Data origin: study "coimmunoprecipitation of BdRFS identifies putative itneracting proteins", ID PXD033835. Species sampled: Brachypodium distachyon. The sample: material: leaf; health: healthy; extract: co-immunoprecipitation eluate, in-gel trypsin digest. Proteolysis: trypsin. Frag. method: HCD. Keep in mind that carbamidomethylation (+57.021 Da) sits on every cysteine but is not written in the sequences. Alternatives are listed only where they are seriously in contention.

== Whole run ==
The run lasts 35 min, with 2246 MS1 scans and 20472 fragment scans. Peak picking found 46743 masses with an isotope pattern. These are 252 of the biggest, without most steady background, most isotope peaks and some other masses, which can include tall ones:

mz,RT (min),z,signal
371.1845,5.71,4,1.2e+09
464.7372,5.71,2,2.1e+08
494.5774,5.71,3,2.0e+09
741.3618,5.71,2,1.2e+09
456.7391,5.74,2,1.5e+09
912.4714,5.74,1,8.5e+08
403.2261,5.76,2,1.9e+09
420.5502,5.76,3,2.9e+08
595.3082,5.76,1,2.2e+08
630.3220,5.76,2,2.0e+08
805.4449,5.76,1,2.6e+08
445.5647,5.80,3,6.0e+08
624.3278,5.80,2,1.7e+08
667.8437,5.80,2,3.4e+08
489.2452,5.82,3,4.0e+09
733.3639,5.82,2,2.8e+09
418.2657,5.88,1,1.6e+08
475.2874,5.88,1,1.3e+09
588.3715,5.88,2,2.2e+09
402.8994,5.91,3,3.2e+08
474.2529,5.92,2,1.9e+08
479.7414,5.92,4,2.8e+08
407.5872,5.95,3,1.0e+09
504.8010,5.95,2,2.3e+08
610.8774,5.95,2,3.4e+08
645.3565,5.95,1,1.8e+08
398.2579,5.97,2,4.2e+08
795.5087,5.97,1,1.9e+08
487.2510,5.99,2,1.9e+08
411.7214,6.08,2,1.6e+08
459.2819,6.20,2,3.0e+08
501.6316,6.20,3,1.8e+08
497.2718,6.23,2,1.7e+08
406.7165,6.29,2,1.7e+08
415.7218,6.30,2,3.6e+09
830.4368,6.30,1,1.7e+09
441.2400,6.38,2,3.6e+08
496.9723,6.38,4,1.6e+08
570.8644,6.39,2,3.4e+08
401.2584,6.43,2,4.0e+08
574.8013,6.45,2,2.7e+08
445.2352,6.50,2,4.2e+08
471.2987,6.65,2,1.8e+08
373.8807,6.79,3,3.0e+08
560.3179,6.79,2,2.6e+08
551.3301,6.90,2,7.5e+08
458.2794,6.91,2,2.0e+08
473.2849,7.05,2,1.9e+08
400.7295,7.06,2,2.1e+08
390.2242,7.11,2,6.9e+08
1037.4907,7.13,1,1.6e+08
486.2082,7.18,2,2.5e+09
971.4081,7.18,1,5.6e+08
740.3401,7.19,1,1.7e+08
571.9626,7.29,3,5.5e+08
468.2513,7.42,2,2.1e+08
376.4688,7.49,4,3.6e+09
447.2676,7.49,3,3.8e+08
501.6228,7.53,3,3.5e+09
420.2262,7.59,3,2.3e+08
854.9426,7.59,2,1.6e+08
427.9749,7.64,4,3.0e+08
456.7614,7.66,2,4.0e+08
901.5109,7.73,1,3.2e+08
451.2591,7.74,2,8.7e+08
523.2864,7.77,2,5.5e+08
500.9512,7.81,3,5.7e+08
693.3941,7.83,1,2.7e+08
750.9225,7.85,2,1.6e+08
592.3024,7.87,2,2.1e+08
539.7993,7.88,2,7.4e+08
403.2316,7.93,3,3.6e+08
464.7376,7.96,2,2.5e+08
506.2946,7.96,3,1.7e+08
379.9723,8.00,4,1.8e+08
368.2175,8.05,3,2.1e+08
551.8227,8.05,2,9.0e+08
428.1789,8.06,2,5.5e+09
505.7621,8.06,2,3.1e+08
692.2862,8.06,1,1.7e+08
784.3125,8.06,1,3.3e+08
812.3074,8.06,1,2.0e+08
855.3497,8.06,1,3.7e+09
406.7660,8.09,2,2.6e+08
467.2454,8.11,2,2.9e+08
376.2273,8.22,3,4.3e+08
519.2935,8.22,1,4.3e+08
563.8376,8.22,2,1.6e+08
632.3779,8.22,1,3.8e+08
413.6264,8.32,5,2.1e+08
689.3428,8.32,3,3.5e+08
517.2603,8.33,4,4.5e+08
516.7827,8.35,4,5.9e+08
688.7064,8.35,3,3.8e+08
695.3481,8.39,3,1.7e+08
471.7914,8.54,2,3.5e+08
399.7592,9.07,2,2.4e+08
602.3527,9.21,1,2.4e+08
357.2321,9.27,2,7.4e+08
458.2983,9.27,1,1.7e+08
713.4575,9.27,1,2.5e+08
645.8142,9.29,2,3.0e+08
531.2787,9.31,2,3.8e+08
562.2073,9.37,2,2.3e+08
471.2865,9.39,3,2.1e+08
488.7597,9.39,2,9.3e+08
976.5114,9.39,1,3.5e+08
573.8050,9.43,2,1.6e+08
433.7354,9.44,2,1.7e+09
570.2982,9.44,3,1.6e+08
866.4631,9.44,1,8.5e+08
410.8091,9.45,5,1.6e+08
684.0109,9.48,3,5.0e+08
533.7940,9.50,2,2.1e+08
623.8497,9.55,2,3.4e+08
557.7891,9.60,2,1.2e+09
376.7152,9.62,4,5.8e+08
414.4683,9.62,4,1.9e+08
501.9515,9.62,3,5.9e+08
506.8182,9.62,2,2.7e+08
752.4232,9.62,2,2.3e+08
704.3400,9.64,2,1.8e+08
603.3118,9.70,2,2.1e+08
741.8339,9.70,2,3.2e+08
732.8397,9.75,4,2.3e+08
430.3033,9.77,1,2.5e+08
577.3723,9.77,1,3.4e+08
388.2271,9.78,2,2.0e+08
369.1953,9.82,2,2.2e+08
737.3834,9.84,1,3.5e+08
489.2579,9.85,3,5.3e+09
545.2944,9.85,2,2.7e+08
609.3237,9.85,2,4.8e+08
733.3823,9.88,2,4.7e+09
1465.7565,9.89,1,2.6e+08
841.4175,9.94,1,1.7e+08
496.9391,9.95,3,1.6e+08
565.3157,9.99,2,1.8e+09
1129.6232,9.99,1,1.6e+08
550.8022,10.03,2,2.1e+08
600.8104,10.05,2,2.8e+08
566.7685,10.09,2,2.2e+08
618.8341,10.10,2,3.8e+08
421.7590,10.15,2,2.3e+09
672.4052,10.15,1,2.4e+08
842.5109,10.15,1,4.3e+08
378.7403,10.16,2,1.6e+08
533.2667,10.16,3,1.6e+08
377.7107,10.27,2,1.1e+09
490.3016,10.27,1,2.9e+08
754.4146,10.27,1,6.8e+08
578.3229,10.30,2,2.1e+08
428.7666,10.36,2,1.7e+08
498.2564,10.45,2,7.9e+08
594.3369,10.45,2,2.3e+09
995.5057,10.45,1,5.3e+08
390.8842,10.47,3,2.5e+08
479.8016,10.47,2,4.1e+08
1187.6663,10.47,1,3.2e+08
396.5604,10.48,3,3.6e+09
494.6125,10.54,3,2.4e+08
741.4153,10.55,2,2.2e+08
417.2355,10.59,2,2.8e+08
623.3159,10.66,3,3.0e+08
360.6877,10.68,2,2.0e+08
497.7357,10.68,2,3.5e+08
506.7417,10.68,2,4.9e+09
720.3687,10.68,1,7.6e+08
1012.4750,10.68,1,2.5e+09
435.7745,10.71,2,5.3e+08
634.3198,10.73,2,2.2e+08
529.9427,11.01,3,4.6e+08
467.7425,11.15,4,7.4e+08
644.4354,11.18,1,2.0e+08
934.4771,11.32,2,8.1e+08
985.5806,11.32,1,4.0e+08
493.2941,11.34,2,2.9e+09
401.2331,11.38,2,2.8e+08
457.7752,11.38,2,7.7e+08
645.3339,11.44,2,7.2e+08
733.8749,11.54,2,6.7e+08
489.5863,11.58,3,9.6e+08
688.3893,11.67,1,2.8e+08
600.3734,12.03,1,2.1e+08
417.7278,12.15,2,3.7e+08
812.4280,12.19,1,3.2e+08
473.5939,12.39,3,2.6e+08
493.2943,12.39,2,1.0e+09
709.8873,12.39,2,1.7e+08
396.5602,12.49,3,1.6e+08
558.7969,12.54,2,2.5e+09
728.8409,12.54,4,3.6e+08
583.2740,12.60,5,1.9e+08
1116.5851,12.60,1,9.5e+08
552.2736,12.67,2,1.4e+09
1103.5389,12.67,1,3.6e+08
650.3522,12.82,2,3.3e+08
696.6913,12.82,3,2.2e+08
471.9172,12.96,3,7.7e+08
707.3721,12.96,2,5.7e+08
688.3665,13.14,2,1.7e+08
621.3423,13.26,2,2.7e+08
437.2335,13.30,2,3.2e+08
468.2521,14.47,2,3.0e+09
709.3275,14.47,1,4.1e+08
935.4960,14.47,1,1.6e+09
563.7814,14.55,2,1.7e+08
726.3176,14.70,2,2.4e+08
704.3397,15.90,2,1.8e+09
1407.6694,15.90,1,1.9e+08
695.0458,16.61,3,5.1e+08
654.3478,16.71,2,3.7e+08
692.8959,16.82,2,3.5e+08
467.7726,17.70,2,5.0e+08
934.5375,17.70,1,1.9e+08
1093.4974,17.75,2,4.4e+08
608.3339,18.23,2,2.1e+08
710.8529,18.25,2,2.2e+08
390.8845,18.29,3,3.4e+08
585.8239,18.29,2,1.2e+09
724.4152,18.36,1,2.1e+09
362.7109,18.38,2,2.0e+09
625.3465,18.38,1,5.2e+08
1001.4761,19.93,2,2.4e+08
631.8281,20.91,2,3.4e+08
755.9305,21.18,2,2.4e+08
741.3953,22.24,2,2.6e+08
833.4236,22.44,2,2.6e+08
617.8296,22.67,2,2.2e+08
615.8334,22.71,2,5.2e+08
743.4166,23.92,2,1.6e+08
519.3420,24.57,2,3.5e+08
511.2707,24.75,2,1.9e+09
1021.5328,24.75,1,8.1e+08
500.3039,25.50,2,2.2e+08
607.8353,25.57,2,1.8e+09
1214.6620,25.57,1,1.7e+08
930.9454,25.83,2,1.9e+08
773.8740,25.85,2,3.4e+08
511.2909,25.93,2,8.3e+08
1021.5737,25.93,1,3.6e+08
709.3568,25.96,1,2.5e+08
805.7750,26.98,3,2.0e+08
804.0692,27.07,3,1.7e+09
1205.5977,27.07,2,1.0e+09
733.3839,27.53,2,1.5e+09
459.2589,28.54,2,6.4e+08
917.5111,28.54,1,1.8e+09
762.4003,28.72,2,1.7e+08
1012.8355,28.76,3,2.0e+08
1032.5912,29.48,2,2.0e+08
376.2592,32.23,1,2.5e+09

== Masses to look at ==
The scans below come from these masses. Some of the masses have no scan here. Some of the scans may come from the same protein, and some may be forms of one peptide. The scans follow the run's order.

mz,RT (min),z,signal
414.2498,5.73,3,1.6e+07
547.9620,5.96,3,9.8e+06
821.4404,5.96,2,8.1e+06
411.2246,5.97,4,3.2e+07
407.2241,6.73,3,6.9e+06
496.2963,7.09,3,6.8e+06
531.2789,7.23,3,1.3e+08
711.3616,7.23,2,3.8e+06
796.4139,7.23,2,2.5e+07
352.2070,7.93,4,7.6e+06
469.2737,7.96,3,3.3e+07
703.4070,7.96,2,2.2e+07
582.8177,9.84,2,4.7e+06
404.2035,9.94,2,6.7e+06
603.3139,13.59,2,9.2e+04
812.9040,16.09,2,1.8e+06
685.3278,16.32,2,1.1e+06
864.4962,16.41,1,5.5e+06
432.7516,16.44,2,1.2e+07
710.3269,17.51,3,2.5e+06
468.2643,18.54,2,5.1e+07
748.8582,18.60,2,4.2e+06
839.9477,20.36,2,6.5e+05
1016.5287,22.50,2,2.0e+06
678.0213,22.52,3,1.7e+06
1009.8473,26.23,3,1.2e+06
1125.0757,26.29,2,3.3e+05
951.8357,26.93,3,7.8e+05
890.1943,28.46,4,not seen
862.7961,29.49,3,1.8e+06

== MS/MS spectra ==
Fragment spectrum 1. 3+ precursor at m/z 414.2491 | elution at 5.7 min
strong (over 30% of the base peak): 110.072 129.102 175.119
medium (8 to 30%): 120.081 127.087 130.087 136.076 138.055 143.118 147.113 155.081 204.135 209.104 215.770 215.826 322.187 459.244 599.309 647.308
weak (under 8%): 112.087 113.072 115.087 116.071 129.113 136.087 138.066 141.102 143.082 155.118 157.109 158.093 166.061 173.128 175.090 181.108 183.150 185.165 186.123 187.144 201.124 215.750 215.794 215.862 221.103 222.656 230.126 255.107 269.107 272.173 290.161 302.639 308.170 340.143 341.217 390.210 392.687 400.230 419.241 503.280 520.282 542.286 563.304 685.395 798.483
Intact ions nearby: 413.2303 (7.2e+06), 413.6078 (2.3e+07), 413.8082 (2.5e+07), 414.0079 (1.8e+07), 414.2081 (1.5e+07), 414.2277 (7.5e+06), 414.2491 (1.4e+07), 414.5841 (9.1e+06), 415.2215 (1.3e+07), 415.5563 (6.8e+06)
Peaks accounted for:
147.11: y1
204.14: y2
685.40: y6
798.48: y7
129.10: y1-H2O
130.09: y1-NH3
186.12: y2-H2O
112.09: immonium R-NH3
129.11: immonium R
ID: KVNTLIRPDGK
Estimated confidence: very likely, 90%
From: Large ribosomal subunit protein uL23 N-terminal domain-containing protein (LOC100840552, I1GMG0)

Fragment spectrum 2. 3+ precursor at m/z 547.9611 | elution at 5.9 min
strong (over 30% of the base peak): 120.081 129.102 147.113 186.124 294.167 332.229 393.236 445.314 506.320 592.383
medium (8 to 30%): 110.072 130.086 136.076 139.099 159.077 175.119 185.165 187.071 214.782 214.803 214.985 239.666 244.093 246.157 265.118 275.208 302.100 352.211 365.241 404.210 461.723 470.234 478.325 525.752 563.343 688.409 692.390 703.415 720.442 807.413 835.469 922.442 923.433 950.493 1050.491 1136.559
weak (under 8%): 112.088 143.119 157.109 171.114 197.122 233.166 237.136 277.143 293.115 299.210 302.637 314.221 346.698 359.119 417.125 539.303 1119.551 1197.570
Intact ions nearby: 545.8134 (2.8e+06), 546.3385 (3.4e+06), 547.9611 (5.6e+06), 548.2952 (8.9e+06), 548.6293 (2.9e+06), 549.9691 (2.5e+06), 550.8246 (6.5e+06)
Peaks accounted for:
147.11: y1
275.21: y2
332.23: y3
445.31: y4
592.38: y5
720.44: y6
835.47: y7
950.49: y8
1136.56: y10
294.17: b2
393.24: b3
197.12: b3++
506.32: b4
563.34: b5
692.39: b6
346.70: b6++
807.41: b7
404.21: b7++
922.44: b8
461.72: b8++
1050.49: b9
525.75: b9++
1197.57: b10
129.10: y1-H2O
130.09: y1-NH3
314.22: y3-H2O
703.42: y6-NH3
352.21: y6-NH3++
277.14: b2-NH3
365.24: a3
478.33: a4
143.12: int IG-CO
159.08: int GE-CO
171.11: int IG
186.12: int GK
187.07: int GE
237.14: int HV
244.09: int DQ
299.21: int IGK
302.10: int GED
359.12: int DDQ
417.13: int GEDD
110.07: immonium H
112.09: immonium R-NH3
120.08: immonium F
ID: RHVIGEDDQFIGKK
Estimated confidence: near certain, 99%
From: Triosephosphate isomerase (LOC100829343, I1IS83)

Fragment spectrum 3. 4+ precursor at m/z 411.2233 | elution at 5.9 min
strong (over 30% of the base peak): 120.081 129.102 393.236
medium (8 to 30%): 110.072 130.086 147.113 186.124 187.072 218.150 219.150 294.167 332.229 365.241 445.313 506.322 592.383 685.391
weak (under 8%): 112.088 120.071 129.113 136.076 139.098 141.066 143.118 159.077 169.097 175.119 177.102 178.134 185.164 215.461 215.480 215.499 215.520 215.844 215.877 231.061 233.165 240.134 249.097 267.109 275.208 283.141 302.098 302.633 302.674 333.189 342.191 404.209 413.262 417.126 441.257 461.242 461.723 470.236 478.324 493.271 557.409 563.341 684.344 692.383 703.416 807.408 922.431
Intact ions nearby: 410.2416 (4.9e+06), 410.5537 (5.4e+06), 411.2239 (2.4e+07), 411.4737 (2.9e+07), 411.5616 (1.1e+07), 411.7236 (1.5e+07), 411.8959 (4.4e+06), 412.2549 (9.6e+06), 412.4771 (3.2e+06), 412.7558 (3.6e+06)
Same neutral mass as scan 2, in a different charge state and at about the same time. Recurring here: that scan's b7++, b8, b8++, y1, y2, y3, y4 and y5.
Peaks accounted for:
147.11: y1
275.21: y2
332.23: y3
445.31: y4
592.38: y5
294.17: b2
393.24: b3
506.32: b4
563.34: b5
692.38: b6
807.41: b7
404.21: b7++
922.43: b8
461.72: b8++
684.34: b12++
129.10: y1-H2O
130.09: y1-NH3
703.42: y6-NH3
129.11: a1
365.24: a3
478.32: a4
159.08: int GE-CO
186.12: int GK
187.07: int GE
231.06: int DD
302.10: int GED
417.13: int GEDD
110.07: immonium H
112.09: immonium R-NH3
120.08: immonium F
ID: RHVIGEDDQFIGKK
Estimated confidence: near certain, 99%
From: Triosephosphate isomerase (LOC100829343, I1IS83)

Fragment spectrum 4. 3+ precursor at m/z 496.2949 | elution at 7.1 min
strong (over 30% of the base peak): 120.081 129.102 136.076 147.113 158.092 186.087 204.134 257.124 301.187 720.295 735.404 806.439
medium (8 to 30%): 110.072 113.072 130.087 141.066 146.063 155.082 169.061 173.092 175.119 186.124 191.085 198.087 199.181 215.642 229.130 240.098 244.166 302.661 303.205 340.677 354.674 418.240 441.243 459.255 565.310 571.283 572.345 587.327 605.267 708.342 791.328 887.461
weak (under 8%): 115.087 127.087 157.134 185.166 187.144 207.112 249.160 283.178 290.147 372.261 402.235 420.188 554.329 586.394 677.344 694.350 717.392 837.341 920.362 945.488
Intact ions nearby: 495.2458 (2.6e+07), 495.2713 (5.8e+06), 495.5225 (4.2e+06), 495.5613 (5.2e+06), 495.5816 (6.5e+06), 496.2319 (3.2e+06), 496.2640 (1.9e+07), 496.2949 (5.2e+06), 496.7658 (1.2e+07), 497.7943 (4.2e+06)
Peaks accounted for: nothing assigned
ID: unassigned

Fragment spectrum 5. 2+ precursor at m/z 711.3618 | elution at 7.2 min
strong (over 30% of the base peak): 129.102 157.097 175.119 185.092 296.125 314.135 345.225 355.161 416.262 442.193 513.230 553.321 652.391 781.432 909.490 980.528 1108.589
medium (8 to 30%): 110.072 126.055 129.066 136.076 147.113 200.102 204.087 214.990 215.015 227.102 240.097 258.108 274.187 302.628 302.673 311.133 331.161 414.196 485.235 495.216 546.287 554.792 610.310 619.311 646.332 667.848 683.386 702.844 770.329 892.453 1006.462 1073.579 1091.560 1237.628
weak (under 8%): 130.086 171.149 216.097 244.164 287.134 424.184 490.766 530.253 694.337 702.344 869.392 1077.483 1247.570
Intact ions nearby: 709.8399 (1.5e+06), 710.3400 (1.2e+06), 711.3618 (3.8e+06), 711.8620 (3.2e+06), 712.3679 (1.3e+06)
Peaks accounted for:
175.12: y1
274.19: y2
345.23: y3
416.26: y4
553.32: y5
652.39: y6
781.43: y7
909.49: y8
980.53: y9
490.77: y9++
1108.59: y10
554.79: y10++
1237.63: y11
667.85: y12++
185.09: b2
314.14: b3
442.19: b4
513.23: b5
770.33: b7
869.39: b8
1006.46: b9
1091.56: y10-NH3
546.29: y10-NH3++
610.31: y11-H2O++
296.13: b3-H2O
424.18: b4-H2O
495.22: b5-H2O
157.10: a2
414.20: a4
485.24: a5
702.84: parent-NH3++
200.10: int QA
227.10: int PE
240.10: int EQ-H2O
258.11: int EQ
355.16: int PEQ
110.07: immonium H
ID: SPEQAQEVHAAVR
Estimated confidence: near certain, 99%
From: Triosephosphate isomerase (LOC100829343, I1IS83)

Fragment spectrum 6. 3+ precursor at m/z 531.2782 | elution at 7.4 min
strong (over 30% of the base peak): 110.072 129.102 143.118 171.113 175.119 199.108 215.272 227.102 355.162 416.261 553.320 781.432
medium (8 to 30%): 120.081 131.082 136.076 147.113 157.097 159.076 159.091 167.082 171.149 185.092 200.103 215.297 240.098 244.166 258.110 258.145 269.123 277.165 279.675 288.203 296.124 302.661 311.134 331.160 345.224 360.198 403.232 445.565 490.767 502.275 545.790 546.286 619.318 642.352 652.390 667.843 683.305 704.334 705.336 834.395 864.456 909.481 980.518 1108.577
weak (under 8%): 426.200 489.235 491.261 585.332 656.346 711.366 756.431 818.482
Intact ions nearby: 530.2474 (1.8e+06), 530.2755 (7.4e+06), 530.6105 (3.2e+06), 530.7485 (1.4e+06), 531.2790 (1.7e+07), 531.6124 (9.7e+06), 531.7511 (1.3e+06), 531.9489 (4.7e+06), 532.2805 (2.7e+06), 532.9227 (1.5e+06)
Relative to scan 5, this peptide measures about 170.10 Da heavier. The two peak together, so the shorter may have broken off the longer in the ion source. Recurring here: scan 5's y5, y6, y7, y8, y9, y9++, y10 and y12++.
Peaks accounted for:
175.12: y1
345.22: y3
416.26: y4
553.32: y5
277.17: y5++
652.39: y6
781.43: y7
909.48: y8
980.52: y9
490.77: y9++
1108.58: y10
619.32: y11++
667.84: y12++
445.57: y12+++
711.37: y13++
171.11: b2
258.15: b3
545.79: y10-H2O++
546.29: y10-NH3++
143.12: a2
131.08: int AS-CO
157.10: int SP-CO
159.08: int AS
167.08: int SP-H2O
185.09: int SP
199.11: int PE-CO
200.10: int QA
227.10: int PE
240.10: int EQ-H2O
258.11: int EQ
355.16: int PEQ
426.20: int PEQA
110.07: immonium H
ID: VASPEQAQEVHAAVR
Estimated confidence: near certain, 99%
From: Triosephosphate isomerase (LOC100829343, I1IS83)

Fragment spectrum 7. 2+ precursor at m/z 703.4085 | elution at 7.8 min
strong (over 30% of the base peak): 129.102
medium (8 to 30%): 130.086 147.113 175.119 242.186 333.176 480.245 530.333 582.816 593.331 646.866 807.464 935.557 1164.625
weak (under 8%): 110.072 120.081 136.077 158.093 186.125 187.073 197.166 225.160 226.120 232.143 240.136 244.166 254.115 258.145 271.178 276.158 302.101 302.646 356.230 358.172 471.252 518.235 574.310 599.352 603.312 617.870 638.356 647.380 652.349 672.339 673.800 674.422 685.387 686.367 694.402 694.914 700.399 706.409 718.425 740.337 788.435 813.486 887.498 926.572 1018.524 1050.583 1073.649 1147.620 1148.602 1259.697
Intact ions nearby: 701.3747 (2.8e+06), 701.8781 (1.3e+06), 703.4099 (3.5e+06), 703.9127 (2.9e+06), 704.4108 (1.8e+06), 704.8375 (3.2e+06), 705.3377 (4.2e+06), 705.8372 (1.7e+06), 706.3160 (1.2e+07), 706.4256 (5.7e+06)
Peaks accounted for:
147.11: y1
276.16: y2
333.18: y3
480.25: y4
593.33: y5
706.41: y6
807.46: y7
935.56: y8
1050.58: y9
1164.63: y10
582.82: y10++
646.87: y11++
242.19: b2
356.23: b3
471.25: b4
599.35: b5
700.40: b6
813.49: b7
926.57: b8
1073.65: b9
1259.70: b11
129.10: y1-H2O
130.09: y1-NH3
258.15: y2-H2O
574.31: y10-NH3++
638.36: y11-NH3++
225.16: b2-NH3
694.40: parent-H2O++
187.07: int GE
358.17: int KND
120.08: immonium F
ID: LKNDKTLLFGEK
Estimated confidence: near certain, 99%
From: Glyceraldehyde-3-phosphate dehydrogenase (LOC100845915, I1I0M3)

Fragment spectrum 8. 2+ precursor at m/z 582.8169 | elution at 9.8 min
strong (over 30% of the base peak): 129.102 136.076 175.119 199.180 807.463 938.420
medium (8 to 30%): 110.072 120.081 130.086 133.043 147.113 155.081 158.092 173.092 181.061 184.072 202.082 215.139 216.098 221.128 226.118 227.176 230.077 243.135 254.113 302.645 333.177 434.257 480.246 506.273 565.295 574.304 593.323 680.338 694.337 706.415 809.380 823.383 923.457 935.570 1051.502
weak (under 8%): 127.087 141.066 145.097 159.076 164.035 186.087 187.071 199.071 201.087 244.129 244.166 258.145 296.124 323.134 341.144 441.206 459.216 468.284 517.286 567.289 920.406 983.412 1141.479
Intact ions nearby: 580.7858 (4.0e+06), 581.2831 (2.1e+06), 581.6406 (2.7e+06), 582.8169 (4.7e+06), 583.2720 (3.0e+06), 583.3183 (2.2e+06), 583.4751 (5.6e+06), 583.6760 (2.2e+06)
Compared with scan 7, the neutral mass is about 241.18 Da lighter. The peaks in common include that scan's y1, y3, y4, y5, y6 and y7. Shifted by that mass: that scan's b6 to 459.22 (b4 here).
Peaks accounted for:
147.11: y1
333.18: y3
480.25: y4
593.32: y5
706.42: y6
807.46: y7
468.28: y8++
230.08: b2
459.22: b4
129.10: y1-H2O
130.09: y1-NH3
258.15: y2-H2O
517.29: y9-NH3++
341.14: b3-NH3
441.21: b4-H2O
202.08: a2
574.30: parent-NH3++
120.08: immonium F
ID: NDKTLLFGEK
Estimated confidence: near certain, 99%
From: Glyceraldehyde-3-phosphate dehydrogenase (LOC100845915, I1I0M3)

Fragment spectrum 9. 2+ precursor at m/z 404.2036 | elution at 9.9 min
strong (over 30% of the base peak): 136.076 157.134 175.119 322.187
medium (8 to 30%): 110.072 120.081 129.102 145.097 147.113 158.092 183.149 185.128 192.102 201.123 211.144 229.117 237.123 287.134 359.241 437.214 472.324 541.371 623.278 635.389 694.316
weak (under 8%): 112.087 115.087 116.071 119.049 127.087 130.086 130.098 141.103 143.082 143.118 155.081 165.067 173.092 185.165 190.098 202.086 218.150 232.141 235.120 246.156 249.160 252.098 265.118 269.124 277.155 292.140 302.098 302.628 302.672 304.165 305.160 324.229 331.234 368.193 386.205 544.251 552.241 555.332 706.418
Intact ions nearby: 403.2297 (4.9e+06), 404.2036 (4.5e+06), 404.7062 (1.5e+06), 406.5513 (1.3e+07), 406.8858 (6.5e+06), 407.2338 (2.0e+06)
Peaks accounted for:
175.12: y1
322.19: y2
437.21: y3
552.24: y4
623.28: y5
694.32: y6
185.13: b2
158.09: y1-NH3
305.16: y2-NH3
157.13: a2
115.09: int AA-CO
143.08: int AA
302.10: int ADD
112.09: immonium R-NH3
120.08: immonium F
ID: LAADDFR
Estimated confidence: very likely, 95%
From: Keratin, type I cytoskeletal 10 (KRT10, P13645, Homo sapiens) (or a close relative), a common contaminant

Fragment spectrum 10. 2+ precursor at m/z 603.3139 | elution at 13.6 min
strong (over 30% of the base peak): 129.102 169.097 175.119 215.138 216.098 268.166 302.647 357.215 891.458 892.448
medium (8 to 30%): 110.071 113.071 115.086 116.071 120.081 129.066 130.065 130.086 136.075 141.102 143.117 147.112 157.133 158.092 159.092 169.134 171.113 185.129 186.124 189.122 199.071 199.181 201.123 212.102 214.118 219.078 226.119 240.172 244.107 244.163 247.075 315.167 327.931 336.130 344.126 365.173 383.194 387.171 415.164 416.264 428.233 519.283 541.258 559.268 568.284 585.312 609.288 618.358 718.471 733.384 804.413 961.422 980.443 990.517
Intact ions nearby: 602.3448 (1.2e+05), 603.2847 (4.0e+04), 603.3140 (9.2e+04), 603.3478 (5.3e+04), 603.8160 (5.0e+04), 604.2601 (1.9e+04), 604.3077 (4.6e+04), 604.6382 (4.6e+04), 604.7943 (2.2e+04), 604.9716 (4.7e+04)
Peaks accounted for:
175.12: y1
519.28: y5
618.36: y6
733.38: y7
804.41: y8
891.46: y9
990.52: y10
216.10: b2
315.17: b3
158.09: y1-NH3
199.07: b2-NH3
ID: TNVSADVASSVR
Estimated confidence: near certain, 99%
From: Triosephosphate isomerase (LOC100829343, I1IS83)

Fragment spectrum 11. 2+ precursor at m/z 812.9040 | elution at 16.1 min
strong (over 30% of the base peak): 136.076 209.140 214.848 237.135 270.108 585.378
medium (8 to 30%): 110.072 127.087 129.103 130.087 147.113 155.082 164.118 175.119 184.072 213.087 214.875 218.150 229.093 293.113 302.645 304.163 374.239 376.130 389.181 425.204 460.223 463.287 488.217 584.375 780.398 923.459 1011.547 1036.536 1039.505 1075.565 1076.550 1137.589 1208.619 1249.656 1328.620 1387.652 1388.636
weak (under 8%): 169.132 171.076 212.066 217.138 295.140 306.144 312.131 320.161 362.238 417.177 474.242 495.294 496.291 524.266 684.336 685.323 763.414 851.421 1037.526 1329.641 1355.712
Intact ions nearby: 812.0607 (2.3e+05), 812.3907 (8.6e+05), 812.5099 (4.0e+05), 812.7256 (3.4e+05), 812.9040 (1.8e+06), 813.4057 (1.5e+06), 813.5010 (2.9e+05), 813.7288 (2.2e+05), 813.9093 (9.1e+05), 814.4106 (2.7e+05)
Peaks accounted for:
147.11: y1
362.24: y3
463.29: y4
923.46: y8
1036.54: y9
1137.59: y10
1208.62: y11
1355.71: y12
155.08: b2
270.11: b3
417.18: b4
488.22: b5
129.10: y1-H2O
130.09: y1-NH3
684.34: b7-H2O
127.09: a2
389.18: a4
320.16: int FAT
ID: GPDFATICNSVTSKK
Estimated confidence: near certain, 99%
From: Triosephosphate isomerase (LOC100829343, I1IS83)

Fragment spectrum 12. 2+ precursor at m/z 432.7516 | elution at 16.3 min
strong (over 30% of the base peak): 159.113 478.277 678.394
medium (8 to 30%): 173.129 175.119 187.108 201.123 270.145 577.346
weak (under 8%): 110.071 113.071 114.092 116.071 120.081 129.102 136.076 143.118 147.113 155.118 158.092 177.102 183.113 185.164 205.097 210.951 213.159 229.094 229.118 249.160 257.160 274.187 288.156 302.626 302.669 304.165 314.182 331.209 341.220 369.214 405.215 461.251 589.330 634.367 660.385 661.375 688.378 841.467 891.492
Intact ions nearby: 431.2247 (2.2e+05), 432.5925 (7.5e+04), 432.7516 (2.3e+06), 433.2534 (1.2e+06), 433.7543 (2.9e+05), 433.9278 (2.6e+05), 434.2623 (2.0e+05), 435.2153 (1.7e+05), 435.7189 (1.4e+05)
Peaks accounted for:
175.12: y1
274.19: y2
331.21: y3
478.28: y4
577.35: y5
678.39: y6
187.11: b2
288.16: b3
158.09: y1-NH3
257.16: y2-NH3
314.18: y3-NH3
461.25: y4-NH3
660.39: y6-H2O
270.15: b3-H2O
369.21: b4-H2O
159.11: a2
173.13: int VT-CO
177.10: int FG-CO
183.11: int VT-H2O
201.12: int VT
205.10: int FG
304.17: int VFG
405.22: int TVFG
120.08: immonium F
ID: SVTVFGVR
Estimated confidence: near certain, 99%
From: Glyceraldehyde-3-phosphate dehydrogenase (LOC100845915, I1I0M3)

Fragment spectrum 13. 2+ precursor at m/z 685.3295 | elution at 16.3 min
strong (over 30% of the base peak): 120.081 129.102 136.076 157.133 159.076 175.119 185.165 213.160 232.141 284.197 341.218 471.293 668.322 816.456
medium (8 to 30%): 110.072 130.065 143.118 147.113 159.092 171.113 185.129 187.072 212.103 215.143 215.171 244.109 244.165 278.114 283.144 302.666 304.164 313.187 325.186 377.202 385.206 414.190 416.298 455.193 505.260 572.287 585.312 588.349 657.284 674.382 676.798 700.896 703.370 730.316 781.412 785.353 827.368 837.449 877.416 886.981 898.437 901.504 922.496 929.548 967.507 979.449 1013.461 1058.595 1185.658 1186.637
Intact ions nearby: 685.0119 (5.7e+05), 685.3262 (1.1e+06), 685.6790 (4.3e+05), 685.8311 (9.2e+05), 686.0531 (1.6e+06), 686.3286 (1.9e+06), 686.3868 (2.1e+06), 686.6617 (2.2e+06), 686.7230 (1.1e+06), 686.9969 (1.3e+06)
Peaks accounted for:
175.12: y1
304.16: y2
657.28: y5
785.35: y6
898.44: y7
1013.46: y8
244.11: b2
585.31: b5
110.07: immonium H
159.09: immonium W
ID: WGLDLQSEHER
Estimated confidence: very likely, 90%
From: asparagine--tRNA ligase (BRADI_1g27450v3, I1GUE3)
Another precursor seems to contribute: DAIDTKNQAESVIYQTEK/3 at m/z 685.01, with y1 147.11, b2 187.07, y3 377.20, y4 505.26, y5 668.32, y6 781.41, y8 967.51

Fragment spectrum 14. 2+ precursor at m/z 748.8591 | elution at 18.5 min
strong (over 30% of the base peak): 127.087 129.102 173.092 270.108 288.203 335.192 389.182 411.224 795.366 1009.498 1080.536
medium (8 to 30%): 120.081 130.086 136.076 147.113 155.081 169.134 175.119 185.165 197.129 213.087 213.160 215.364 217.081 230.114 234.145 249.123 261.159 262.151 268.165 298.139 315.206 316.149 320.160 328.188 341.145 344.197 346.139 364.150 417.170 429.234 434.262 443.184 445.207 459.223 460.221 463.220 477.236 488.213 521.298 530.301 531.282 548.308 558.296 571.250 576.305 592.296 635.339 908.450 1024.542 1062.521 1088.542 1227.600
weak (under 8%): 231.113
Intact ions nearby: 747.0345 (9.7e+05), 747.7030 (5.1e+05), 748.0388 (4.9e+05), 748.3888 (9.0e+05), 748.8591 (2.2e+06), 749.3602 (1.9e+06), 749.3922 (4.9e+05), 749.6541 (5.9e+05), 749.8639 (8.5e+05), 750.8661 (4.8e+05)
Compared with scan 11, this peptide measures about 128.09 Da lighter. Recurring here: scan 11's b2, b3, b5 and y1. Shifted by that mass: scan 11's y3 to 234.15 (y2 here), y4 to 335.19 (y3 here), y8 to 795.37 (y7 here), y9 to 908.45 (y8 here), y10 to 1009.50 (y9 here).
Peaks accounted for:
147.11: y1
234.15: y2
335.19: y3
434.26: y4
521.30: y5
635.34: y6
795.37: y7
908.45: y8
1009.50: y9
1080.54: y10
1227.60: y11
155.08: b2
270.11: b3
488.21: b5
129.10: y1-H2O
130.09: y1-NH3
389.18: y7-H2O++
1062.52: y10-H2O
571.25: b6-H2O
127.09: a2
460.22: a5
173.09: int AT
213.09: int PD
320.16: int FAT
120.08: immonium F
ID: GPDFATICNSVTSK
Estimated confidence: near certain, 99%
From: Triosephosphate isomerase (LOC100829343, I1IS83)

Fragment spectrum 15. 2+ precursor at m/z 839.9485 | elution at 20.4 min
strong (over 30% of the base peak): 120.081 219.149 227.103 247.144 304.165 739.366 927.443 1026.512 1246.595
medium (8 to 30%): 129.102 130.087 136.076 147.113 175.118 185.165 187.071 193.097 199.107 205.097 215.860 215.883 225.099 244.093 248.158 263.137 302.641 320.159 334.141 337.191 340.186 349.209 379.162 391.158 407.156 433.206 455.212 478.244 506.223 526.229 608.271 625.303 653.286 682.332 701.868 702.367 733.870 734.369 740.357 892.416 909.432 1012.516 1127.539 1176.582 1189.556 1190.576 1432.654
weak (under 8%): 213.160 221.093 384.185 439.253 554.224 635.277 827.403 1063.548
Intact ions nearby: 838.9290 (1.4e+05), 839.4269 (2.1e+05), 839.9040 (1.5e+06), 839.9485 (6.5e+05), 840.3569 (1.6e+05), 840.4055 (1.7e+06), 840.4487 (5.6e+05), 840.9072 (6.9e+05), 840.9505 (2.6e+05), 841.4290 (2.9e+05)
Peaks accounted for:
175.12: y1
827.40: y7
1012.52: y9
1127.54: y10
733.87: y13++
213.16: b2
439.25: b4
1063.55: y10-CH4SO
701.87: y13-CH4SO++
185.17: a2
120.08: immonium F
702.37: y13-CH4SO++ iso1
734.37: y13++ iso1
ID: VLPELN[+0.9840]GKLTGM[+15.9949]SFR
Estimated confidence: likely, 70%
Could also be: anything else (long shot, 30%)
From: Glyceraldehyde-3-phosphate dehydrogenase (LOC100845915, I1I0M3), if the peptide is right

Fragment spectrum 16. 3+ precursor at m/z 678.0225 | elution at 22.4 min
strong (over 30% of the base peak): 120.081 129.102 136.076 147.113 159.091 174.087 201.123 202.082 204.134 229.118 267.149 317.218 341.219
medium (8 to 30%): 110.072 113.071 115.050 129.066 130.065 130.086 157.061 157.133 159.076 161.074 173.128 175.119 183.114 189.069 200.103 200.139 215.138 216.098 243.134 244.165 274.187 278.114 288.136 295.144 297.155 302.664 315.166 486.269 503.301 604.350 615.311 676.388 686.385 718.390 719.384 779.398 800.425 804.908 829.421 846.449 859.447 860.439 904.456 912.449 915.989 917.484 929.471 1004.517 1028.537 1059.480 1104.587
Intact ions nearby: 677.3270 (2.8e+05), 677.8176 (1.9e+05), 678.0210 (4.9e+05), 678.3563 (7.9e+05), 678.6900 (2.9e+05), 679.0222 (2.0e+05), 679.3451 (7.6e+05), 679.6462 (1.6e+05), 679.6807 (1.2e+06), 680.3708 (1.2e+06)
Peaks accounted for:
147.11: y1
204.13: y2
317.22: y3
503.30: y4
604.35: y5
718.39: y6
846.45: y7
917.48: y8
1004.52: y9
859.45: y15++
915.99: y16++
202.08: b2
315.17: b3
800.43: b7
929.47: b8
1028.54: b9
129.10: y1-H2O
130.09: y1-NH3
486.27: y4-NH3
829.42: y7-NH3
297.16: b3-H2O
912.45: b8-NH3
174.09: a2
159.09: immonium W
ID: NSLTDRIEVSAQNTWIGK
Estimated confidence: near certain, 99%
From: Triosephosphate isomerase (LOC100829343, I1IS83)

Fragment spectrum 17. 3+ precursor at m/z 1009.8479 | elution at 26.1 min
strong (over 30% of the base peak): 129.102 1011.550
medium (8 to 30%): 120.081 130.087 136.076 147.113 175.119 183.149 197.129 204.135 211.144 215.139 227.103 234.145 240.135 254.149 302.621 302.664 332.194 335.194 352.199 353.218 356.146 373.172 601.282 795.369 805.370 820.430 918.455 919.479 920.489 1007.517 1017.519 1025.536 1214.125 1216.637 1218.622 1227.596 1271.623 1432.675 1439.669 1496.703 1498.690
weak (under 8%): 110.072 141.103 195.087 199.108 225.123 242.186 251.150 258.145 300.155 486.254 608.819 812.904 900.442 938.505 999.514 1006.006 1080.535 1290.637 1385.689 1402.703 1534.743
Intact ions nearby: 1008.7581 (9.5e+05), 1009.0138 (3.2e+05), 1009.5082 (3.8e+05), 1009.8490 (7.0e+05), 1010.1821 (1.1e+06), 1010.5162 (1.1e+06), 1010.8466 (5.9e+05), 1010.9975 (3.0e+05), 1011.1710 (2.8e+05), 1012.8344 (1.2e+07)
Peaks accounted for:
147.11: y1
234.15: y2
335.19: y3
795.37: y7
1080.54: y10
1227.60: y11
1439.67: y13
1496.70: y14
812.90: y15++
258.15: b2
373.17: b3
486.25: b4
601.28: b5
805.37: b7
918.46: b8
1017.52: b9
1402.70: b14
129.10: y1-H2O
130.09: y1-NH3
240.14: b2-H2O
356.15: b3-NH3
900.44: b8-H2O
999.51: b9-H2O
1271.62: b13-H2O
1385.69: b14-NH3
120.08: immonium F
ID: KEDIDGFLVGGASLKGPDFATICNSVTSK picked at isotope +1
Estimated confidence: near certain, 99%
From: Triosephosphate isomerase (LOC100829343, I1IS83)

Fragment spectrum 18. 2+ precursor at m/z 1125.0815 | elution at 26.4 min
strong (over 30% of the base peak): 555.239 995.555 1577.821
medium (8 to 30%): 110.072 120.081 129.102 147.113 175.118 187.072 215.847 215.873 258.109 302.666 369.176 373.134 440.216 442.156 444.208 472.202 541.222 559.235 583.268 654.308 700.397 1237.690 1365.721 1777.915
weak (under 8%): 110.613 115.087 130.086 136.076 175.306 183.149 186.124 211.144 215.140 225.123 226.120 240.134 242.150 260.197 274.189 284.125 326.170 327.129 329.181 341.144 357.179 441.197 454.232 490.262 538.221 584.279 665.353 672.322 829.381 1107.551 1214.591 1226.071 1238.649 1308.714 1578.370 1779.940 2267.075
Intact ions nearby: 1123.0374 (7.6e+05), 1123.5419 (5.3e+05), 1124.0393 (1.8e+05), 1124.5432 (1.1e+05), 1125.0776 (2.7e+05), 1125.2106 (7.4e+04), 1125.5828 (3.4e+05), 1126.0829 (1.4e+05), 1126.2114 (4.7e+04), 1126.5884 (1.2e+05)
Peaks accounted for:
175.12: y1
274.19: y2
490.26: y4
700.40: y6
995.56: y9
1237.69: y11
1308.71: y12
1365.72: y13
1577.82: y15
1777.92: y17
187.07: b2
258.11: b3
373.13: b4
472.20: b5
559.24: b6
672.32: b7
541.22: b6-H2O
654.31: b7-H2O
1107.55: b12-H2O
444.21: a5
183.15: int LP-CO
211.14: int LP
242.15: int GAI
326.17: int LPD
341.14: int PDGA
357.18: int AADV
454.23: int PDGAI
583.27: int PDGAIE
ID: DAADVSLPDGAIEPPTPLSEVR
Estimated confidence: very likely, 90%
From: Glycylpeptide N-tetradecanoyltransferase (BRADI_2g47830v3, I1HQU2)

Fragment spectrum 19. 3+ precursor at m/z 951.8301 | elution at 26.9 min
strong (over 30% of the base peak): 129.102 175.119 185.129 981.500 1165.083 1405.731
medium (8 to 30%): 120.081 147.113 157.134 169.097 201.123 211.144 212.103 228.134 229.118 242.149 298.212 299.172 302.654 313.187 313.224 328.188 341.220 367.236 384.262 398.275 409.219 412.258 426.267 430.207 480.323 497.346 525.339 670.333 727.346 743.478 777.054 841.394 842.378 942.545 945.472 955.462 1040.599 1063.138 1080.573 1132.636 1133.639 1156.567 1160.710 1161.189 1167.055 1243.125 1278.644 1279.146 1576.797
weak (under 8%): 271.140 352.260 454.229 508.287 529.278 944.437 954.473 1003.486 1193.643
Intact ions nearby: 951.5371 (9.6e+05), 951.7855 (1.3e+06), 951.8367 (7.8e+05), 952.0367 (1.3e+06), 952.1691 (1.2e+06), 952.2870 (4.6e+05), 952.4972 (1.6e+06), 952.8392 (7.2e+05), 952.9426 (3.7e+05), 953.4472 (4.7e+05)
Peaks accounted for:
175.12: y1
945.47: y16++
1165.08: y20++
1243.13: y22++
1278.64: y23++
185.13: b2
298.21: b3
426.27: b5
525.34: b6
328.19: y5-H2O++
1156.57: y20-NH3++
157.13: a2
398.28: a5
497.35: a6
228.13: int AGV
242.15: int LAG
299.17: int IAN
313.22: int KIA
341.22: int LAGV
1279.15: y23++ iso1
ID: ALLAGVPNLDMVESVDDEKIANRLDR
Estimated confidence: very likely, 90%
From: Pyridoxal phosphate homeostasis protein (LOC100822956, I1HLS9)

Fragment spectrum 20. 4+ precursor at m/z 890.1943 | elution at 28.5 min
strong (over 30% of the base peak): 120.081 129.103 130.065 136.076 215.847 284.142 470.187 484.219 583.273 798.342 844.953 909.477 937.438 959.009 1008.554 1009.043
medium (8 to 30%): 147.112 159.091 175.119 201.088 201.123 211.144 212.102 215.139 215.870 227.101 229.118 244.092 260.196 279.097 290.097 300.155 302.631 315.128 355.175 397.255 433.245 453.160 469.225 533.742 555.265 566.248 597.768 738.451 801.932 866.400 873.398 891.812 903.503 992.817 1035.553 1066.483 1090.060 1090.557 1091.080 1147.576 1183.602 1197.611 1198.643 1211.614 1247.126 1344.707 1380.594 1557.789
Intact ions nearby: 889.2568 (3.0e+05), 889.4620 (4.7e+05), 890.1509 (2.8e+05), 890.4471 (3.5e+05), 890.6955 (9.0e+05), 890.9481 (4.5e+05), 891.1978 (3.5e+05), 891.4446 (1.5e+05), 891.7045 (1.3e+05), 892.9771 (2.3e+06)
Peaks accounted for:
147.11: y1
260.20: y2
397.26: y3
738.45: y7
1344.71: y12
844.95: y16++
909.48: y17++
959.01: y18++
1008.55: y19++
1090.06: y20++
1147.58: y21++
1211.61: y23++
1247.13: y24++
212.10: b2
470.19: b4
583.27: b5
866.40: b7
937.44: b8
129.10: y1-H2O
453.16: b4-NH3
566.25: b5-NH3
201.12: int VE-CO
211.14: int IP
227.10: int PE
229.12: int VE
244.09: int GAD
279.10: int DY
315.13: int AGAD
355.18: int PWA
469.23: int PEEI
120.08: immonium F
136.08: immonium Y
159.09: immonium W
1090.56: y20++ iso1
ID: NPEEIPWAQAGADYVVESTGVFTDKDKAAAHLK
Estimated confidence: near certain, 99%
From: a variant or close relative of Glyceraldehyde-3-phosphate dehydrogenase (LOC100845915, I1I0M3)

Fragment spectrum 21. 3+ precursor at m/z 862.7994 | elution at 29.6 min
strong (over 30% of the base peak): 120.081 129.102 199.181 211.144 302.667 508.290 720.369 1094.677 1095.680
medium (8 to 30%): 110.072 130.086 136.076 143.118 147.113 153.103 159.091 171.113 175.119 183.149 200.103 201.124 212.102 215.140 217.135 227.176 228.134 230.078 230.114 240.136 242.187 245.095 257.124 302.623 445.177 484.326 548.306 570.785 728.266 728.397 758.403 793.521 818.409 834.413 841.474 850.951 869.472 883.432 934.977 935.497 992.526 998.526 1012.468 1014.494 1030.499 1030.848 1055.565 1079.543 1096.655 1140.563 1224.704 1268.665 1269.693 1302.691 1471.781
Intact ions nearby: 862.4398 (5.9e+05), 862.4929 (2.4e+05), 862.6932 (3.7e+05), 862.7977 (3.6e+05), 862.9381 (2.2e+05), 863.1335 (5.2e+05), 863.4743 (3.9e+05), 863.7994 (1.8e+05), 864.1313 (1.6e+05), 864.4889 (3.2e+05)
Peaks accounted for:
147.11: y1
548.31: y5
869.47: y8
1471.78: y14
935.50: y18++
227.18: b2
129.10: y1-H2O
130.09: y1-NH3
1268.67: b12-NH3
199.18: a2
110.07: immonium H
120.08: immonium F
ID: IINDNFGIVEGLMTTVHAITATQK
Estimated confidence: very likely, 90%
From: Glyceraldehyde-3-phosphate dehydrogenase (LOC100845915, I1I0M3)

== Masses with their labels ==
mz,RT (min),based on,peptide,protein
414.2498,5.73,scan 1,KVNTLIRPDGK,Large ribosomal subunit protein uL23 N-terminal domain-containing protein (I1GMG0)
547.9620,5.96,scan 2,RHVIGEDDQFIGKK,Triosephosphate isomerase (I1IS83)
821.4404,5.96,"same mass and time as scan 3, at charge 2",RHVIGEDDQFIGKK,Triosephosphate isomerase (I1IS83)
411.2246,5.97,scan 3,RHVIGEDDQFIGKK,Triosephosphate isomerase (I1IS83)
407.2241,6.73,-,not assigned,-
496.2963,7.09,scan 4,not assigned,-
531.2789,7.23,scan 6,VASPEQAQEVHAAVR,Triosephosphate isomerase (I1IS83)
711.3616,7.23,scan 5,SPEQAQEVHAAVR,Triosephosphate isomerase (I1IS83)
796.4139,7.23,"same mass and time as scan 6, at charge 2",VASPEQAQEVHAAVR,Triosephosphate isomerase (I1IS83)
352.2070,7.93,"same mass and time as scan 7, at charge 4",LKNDKTLLFGEK,Glyceraldehyde-3-phosphate dehydrogenase (I1I0M3)
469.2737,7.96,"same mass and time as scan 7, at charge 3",LKNDKTLLFGEK,Glyceraldehyde-3-phosphate dehydrogenase (I1I0M3)
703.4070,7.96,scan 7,LKNDKTLLFGEK,Glyceraldehyde-3-phosphate dehydrogenase (I1I0M3)
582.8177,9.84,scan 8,NDKTLLFGEK,Glyceraldehyde-3-phosphate dehydrogenase (I1I0M3)
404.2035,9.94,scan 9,LAADDFR,"KRT10 of Homo sapiens (or a close relative), a contaminant"
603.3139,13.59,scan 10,TNVSADVASSVR,Triosephosphate isomerase (I1IS83)
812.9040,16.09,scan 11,GPDFATICNSVTSKK,Triosephosphate isomerase (I1IS83)
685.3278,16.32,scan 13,WGLDLQSEHER,asparagine--tRNA ligase (I1GUE3)
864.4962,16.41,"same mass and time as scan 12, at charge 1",SVTVFGVR,Glyceraldehyde-3-phosphate dehydrogenase (I1I0M3)
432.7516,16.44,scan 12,SVTVFGVR,Glyceraldehyde-3-phosphate dehydrogenase (I1I0M3)
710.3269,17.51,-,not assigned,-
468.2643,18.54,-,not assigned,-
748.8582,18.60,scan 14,GPDFATICNSVTSK,Triosephosphate isomerase (I1IS83)
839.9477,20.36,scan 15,VLPELN[+0.9840]GKLTGM[+15.9949]SFR (uncertain),"Glyceraldehyde-3-phosphate dehydrogenase (I1I0M3), if the peptide is right"
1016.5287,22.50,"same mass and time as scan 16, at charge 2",NSLTDRIEVSAQNTWIGK,Triosephosphate isomerase (I1IS83)
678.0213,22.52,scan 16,NSLTDRIEVSAQNTWIGK,Triosephosphate isomerase (I1IS83)
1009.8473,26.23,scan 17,KEDIDGFLVGGASLKGPDFATICNSVTSK picked at isotope +1,Triosephosphate isomerase (I1IS83)
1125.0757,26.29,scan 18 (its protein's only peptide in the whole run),DAADVSLPDGAIEPPTPLSEVR,Glycylpeptide N-tetradecanoyltransferase (I1HQU2) (rests on one peptide)
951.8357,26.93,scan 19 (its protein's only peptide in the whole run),ALLAGVPNLDMVESVDDEKIANRLDR,Pyridoxal phosphate homeostasis protein (I1HLS9) (rests on one peptide)
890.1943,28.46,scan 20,NPEEIPWAQAGADYVVESTGVFTDKDKAAAHLK,a variant or close relative of Glyceraldehyde-3-phosphate dehydrogenase (I1I0M3)
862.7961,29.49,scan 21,IINDNFGIVEGLMTTVHAITATQK,Glyceraldehyde-3-phosphate dehydrogenase (I1I0M3)

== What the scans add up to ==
- Scans 2, 3, 5, 6, 10, 11, 14, 16 and 17: 8 peptides of Triosephosphate isomerase (LOC100829343, I1IS83). These scans cover residues 100-117, 146-159, 222-236, 241-252 and 270-299 of its 302 residues.
- Scans 7, 8, 12, 20 and 21: 5 peptides of Glyceraldehyde-3-phosphate dehydrogenase (LOC100845915, I1I0M3) or of its close relatives. Scan 15 may belong here too.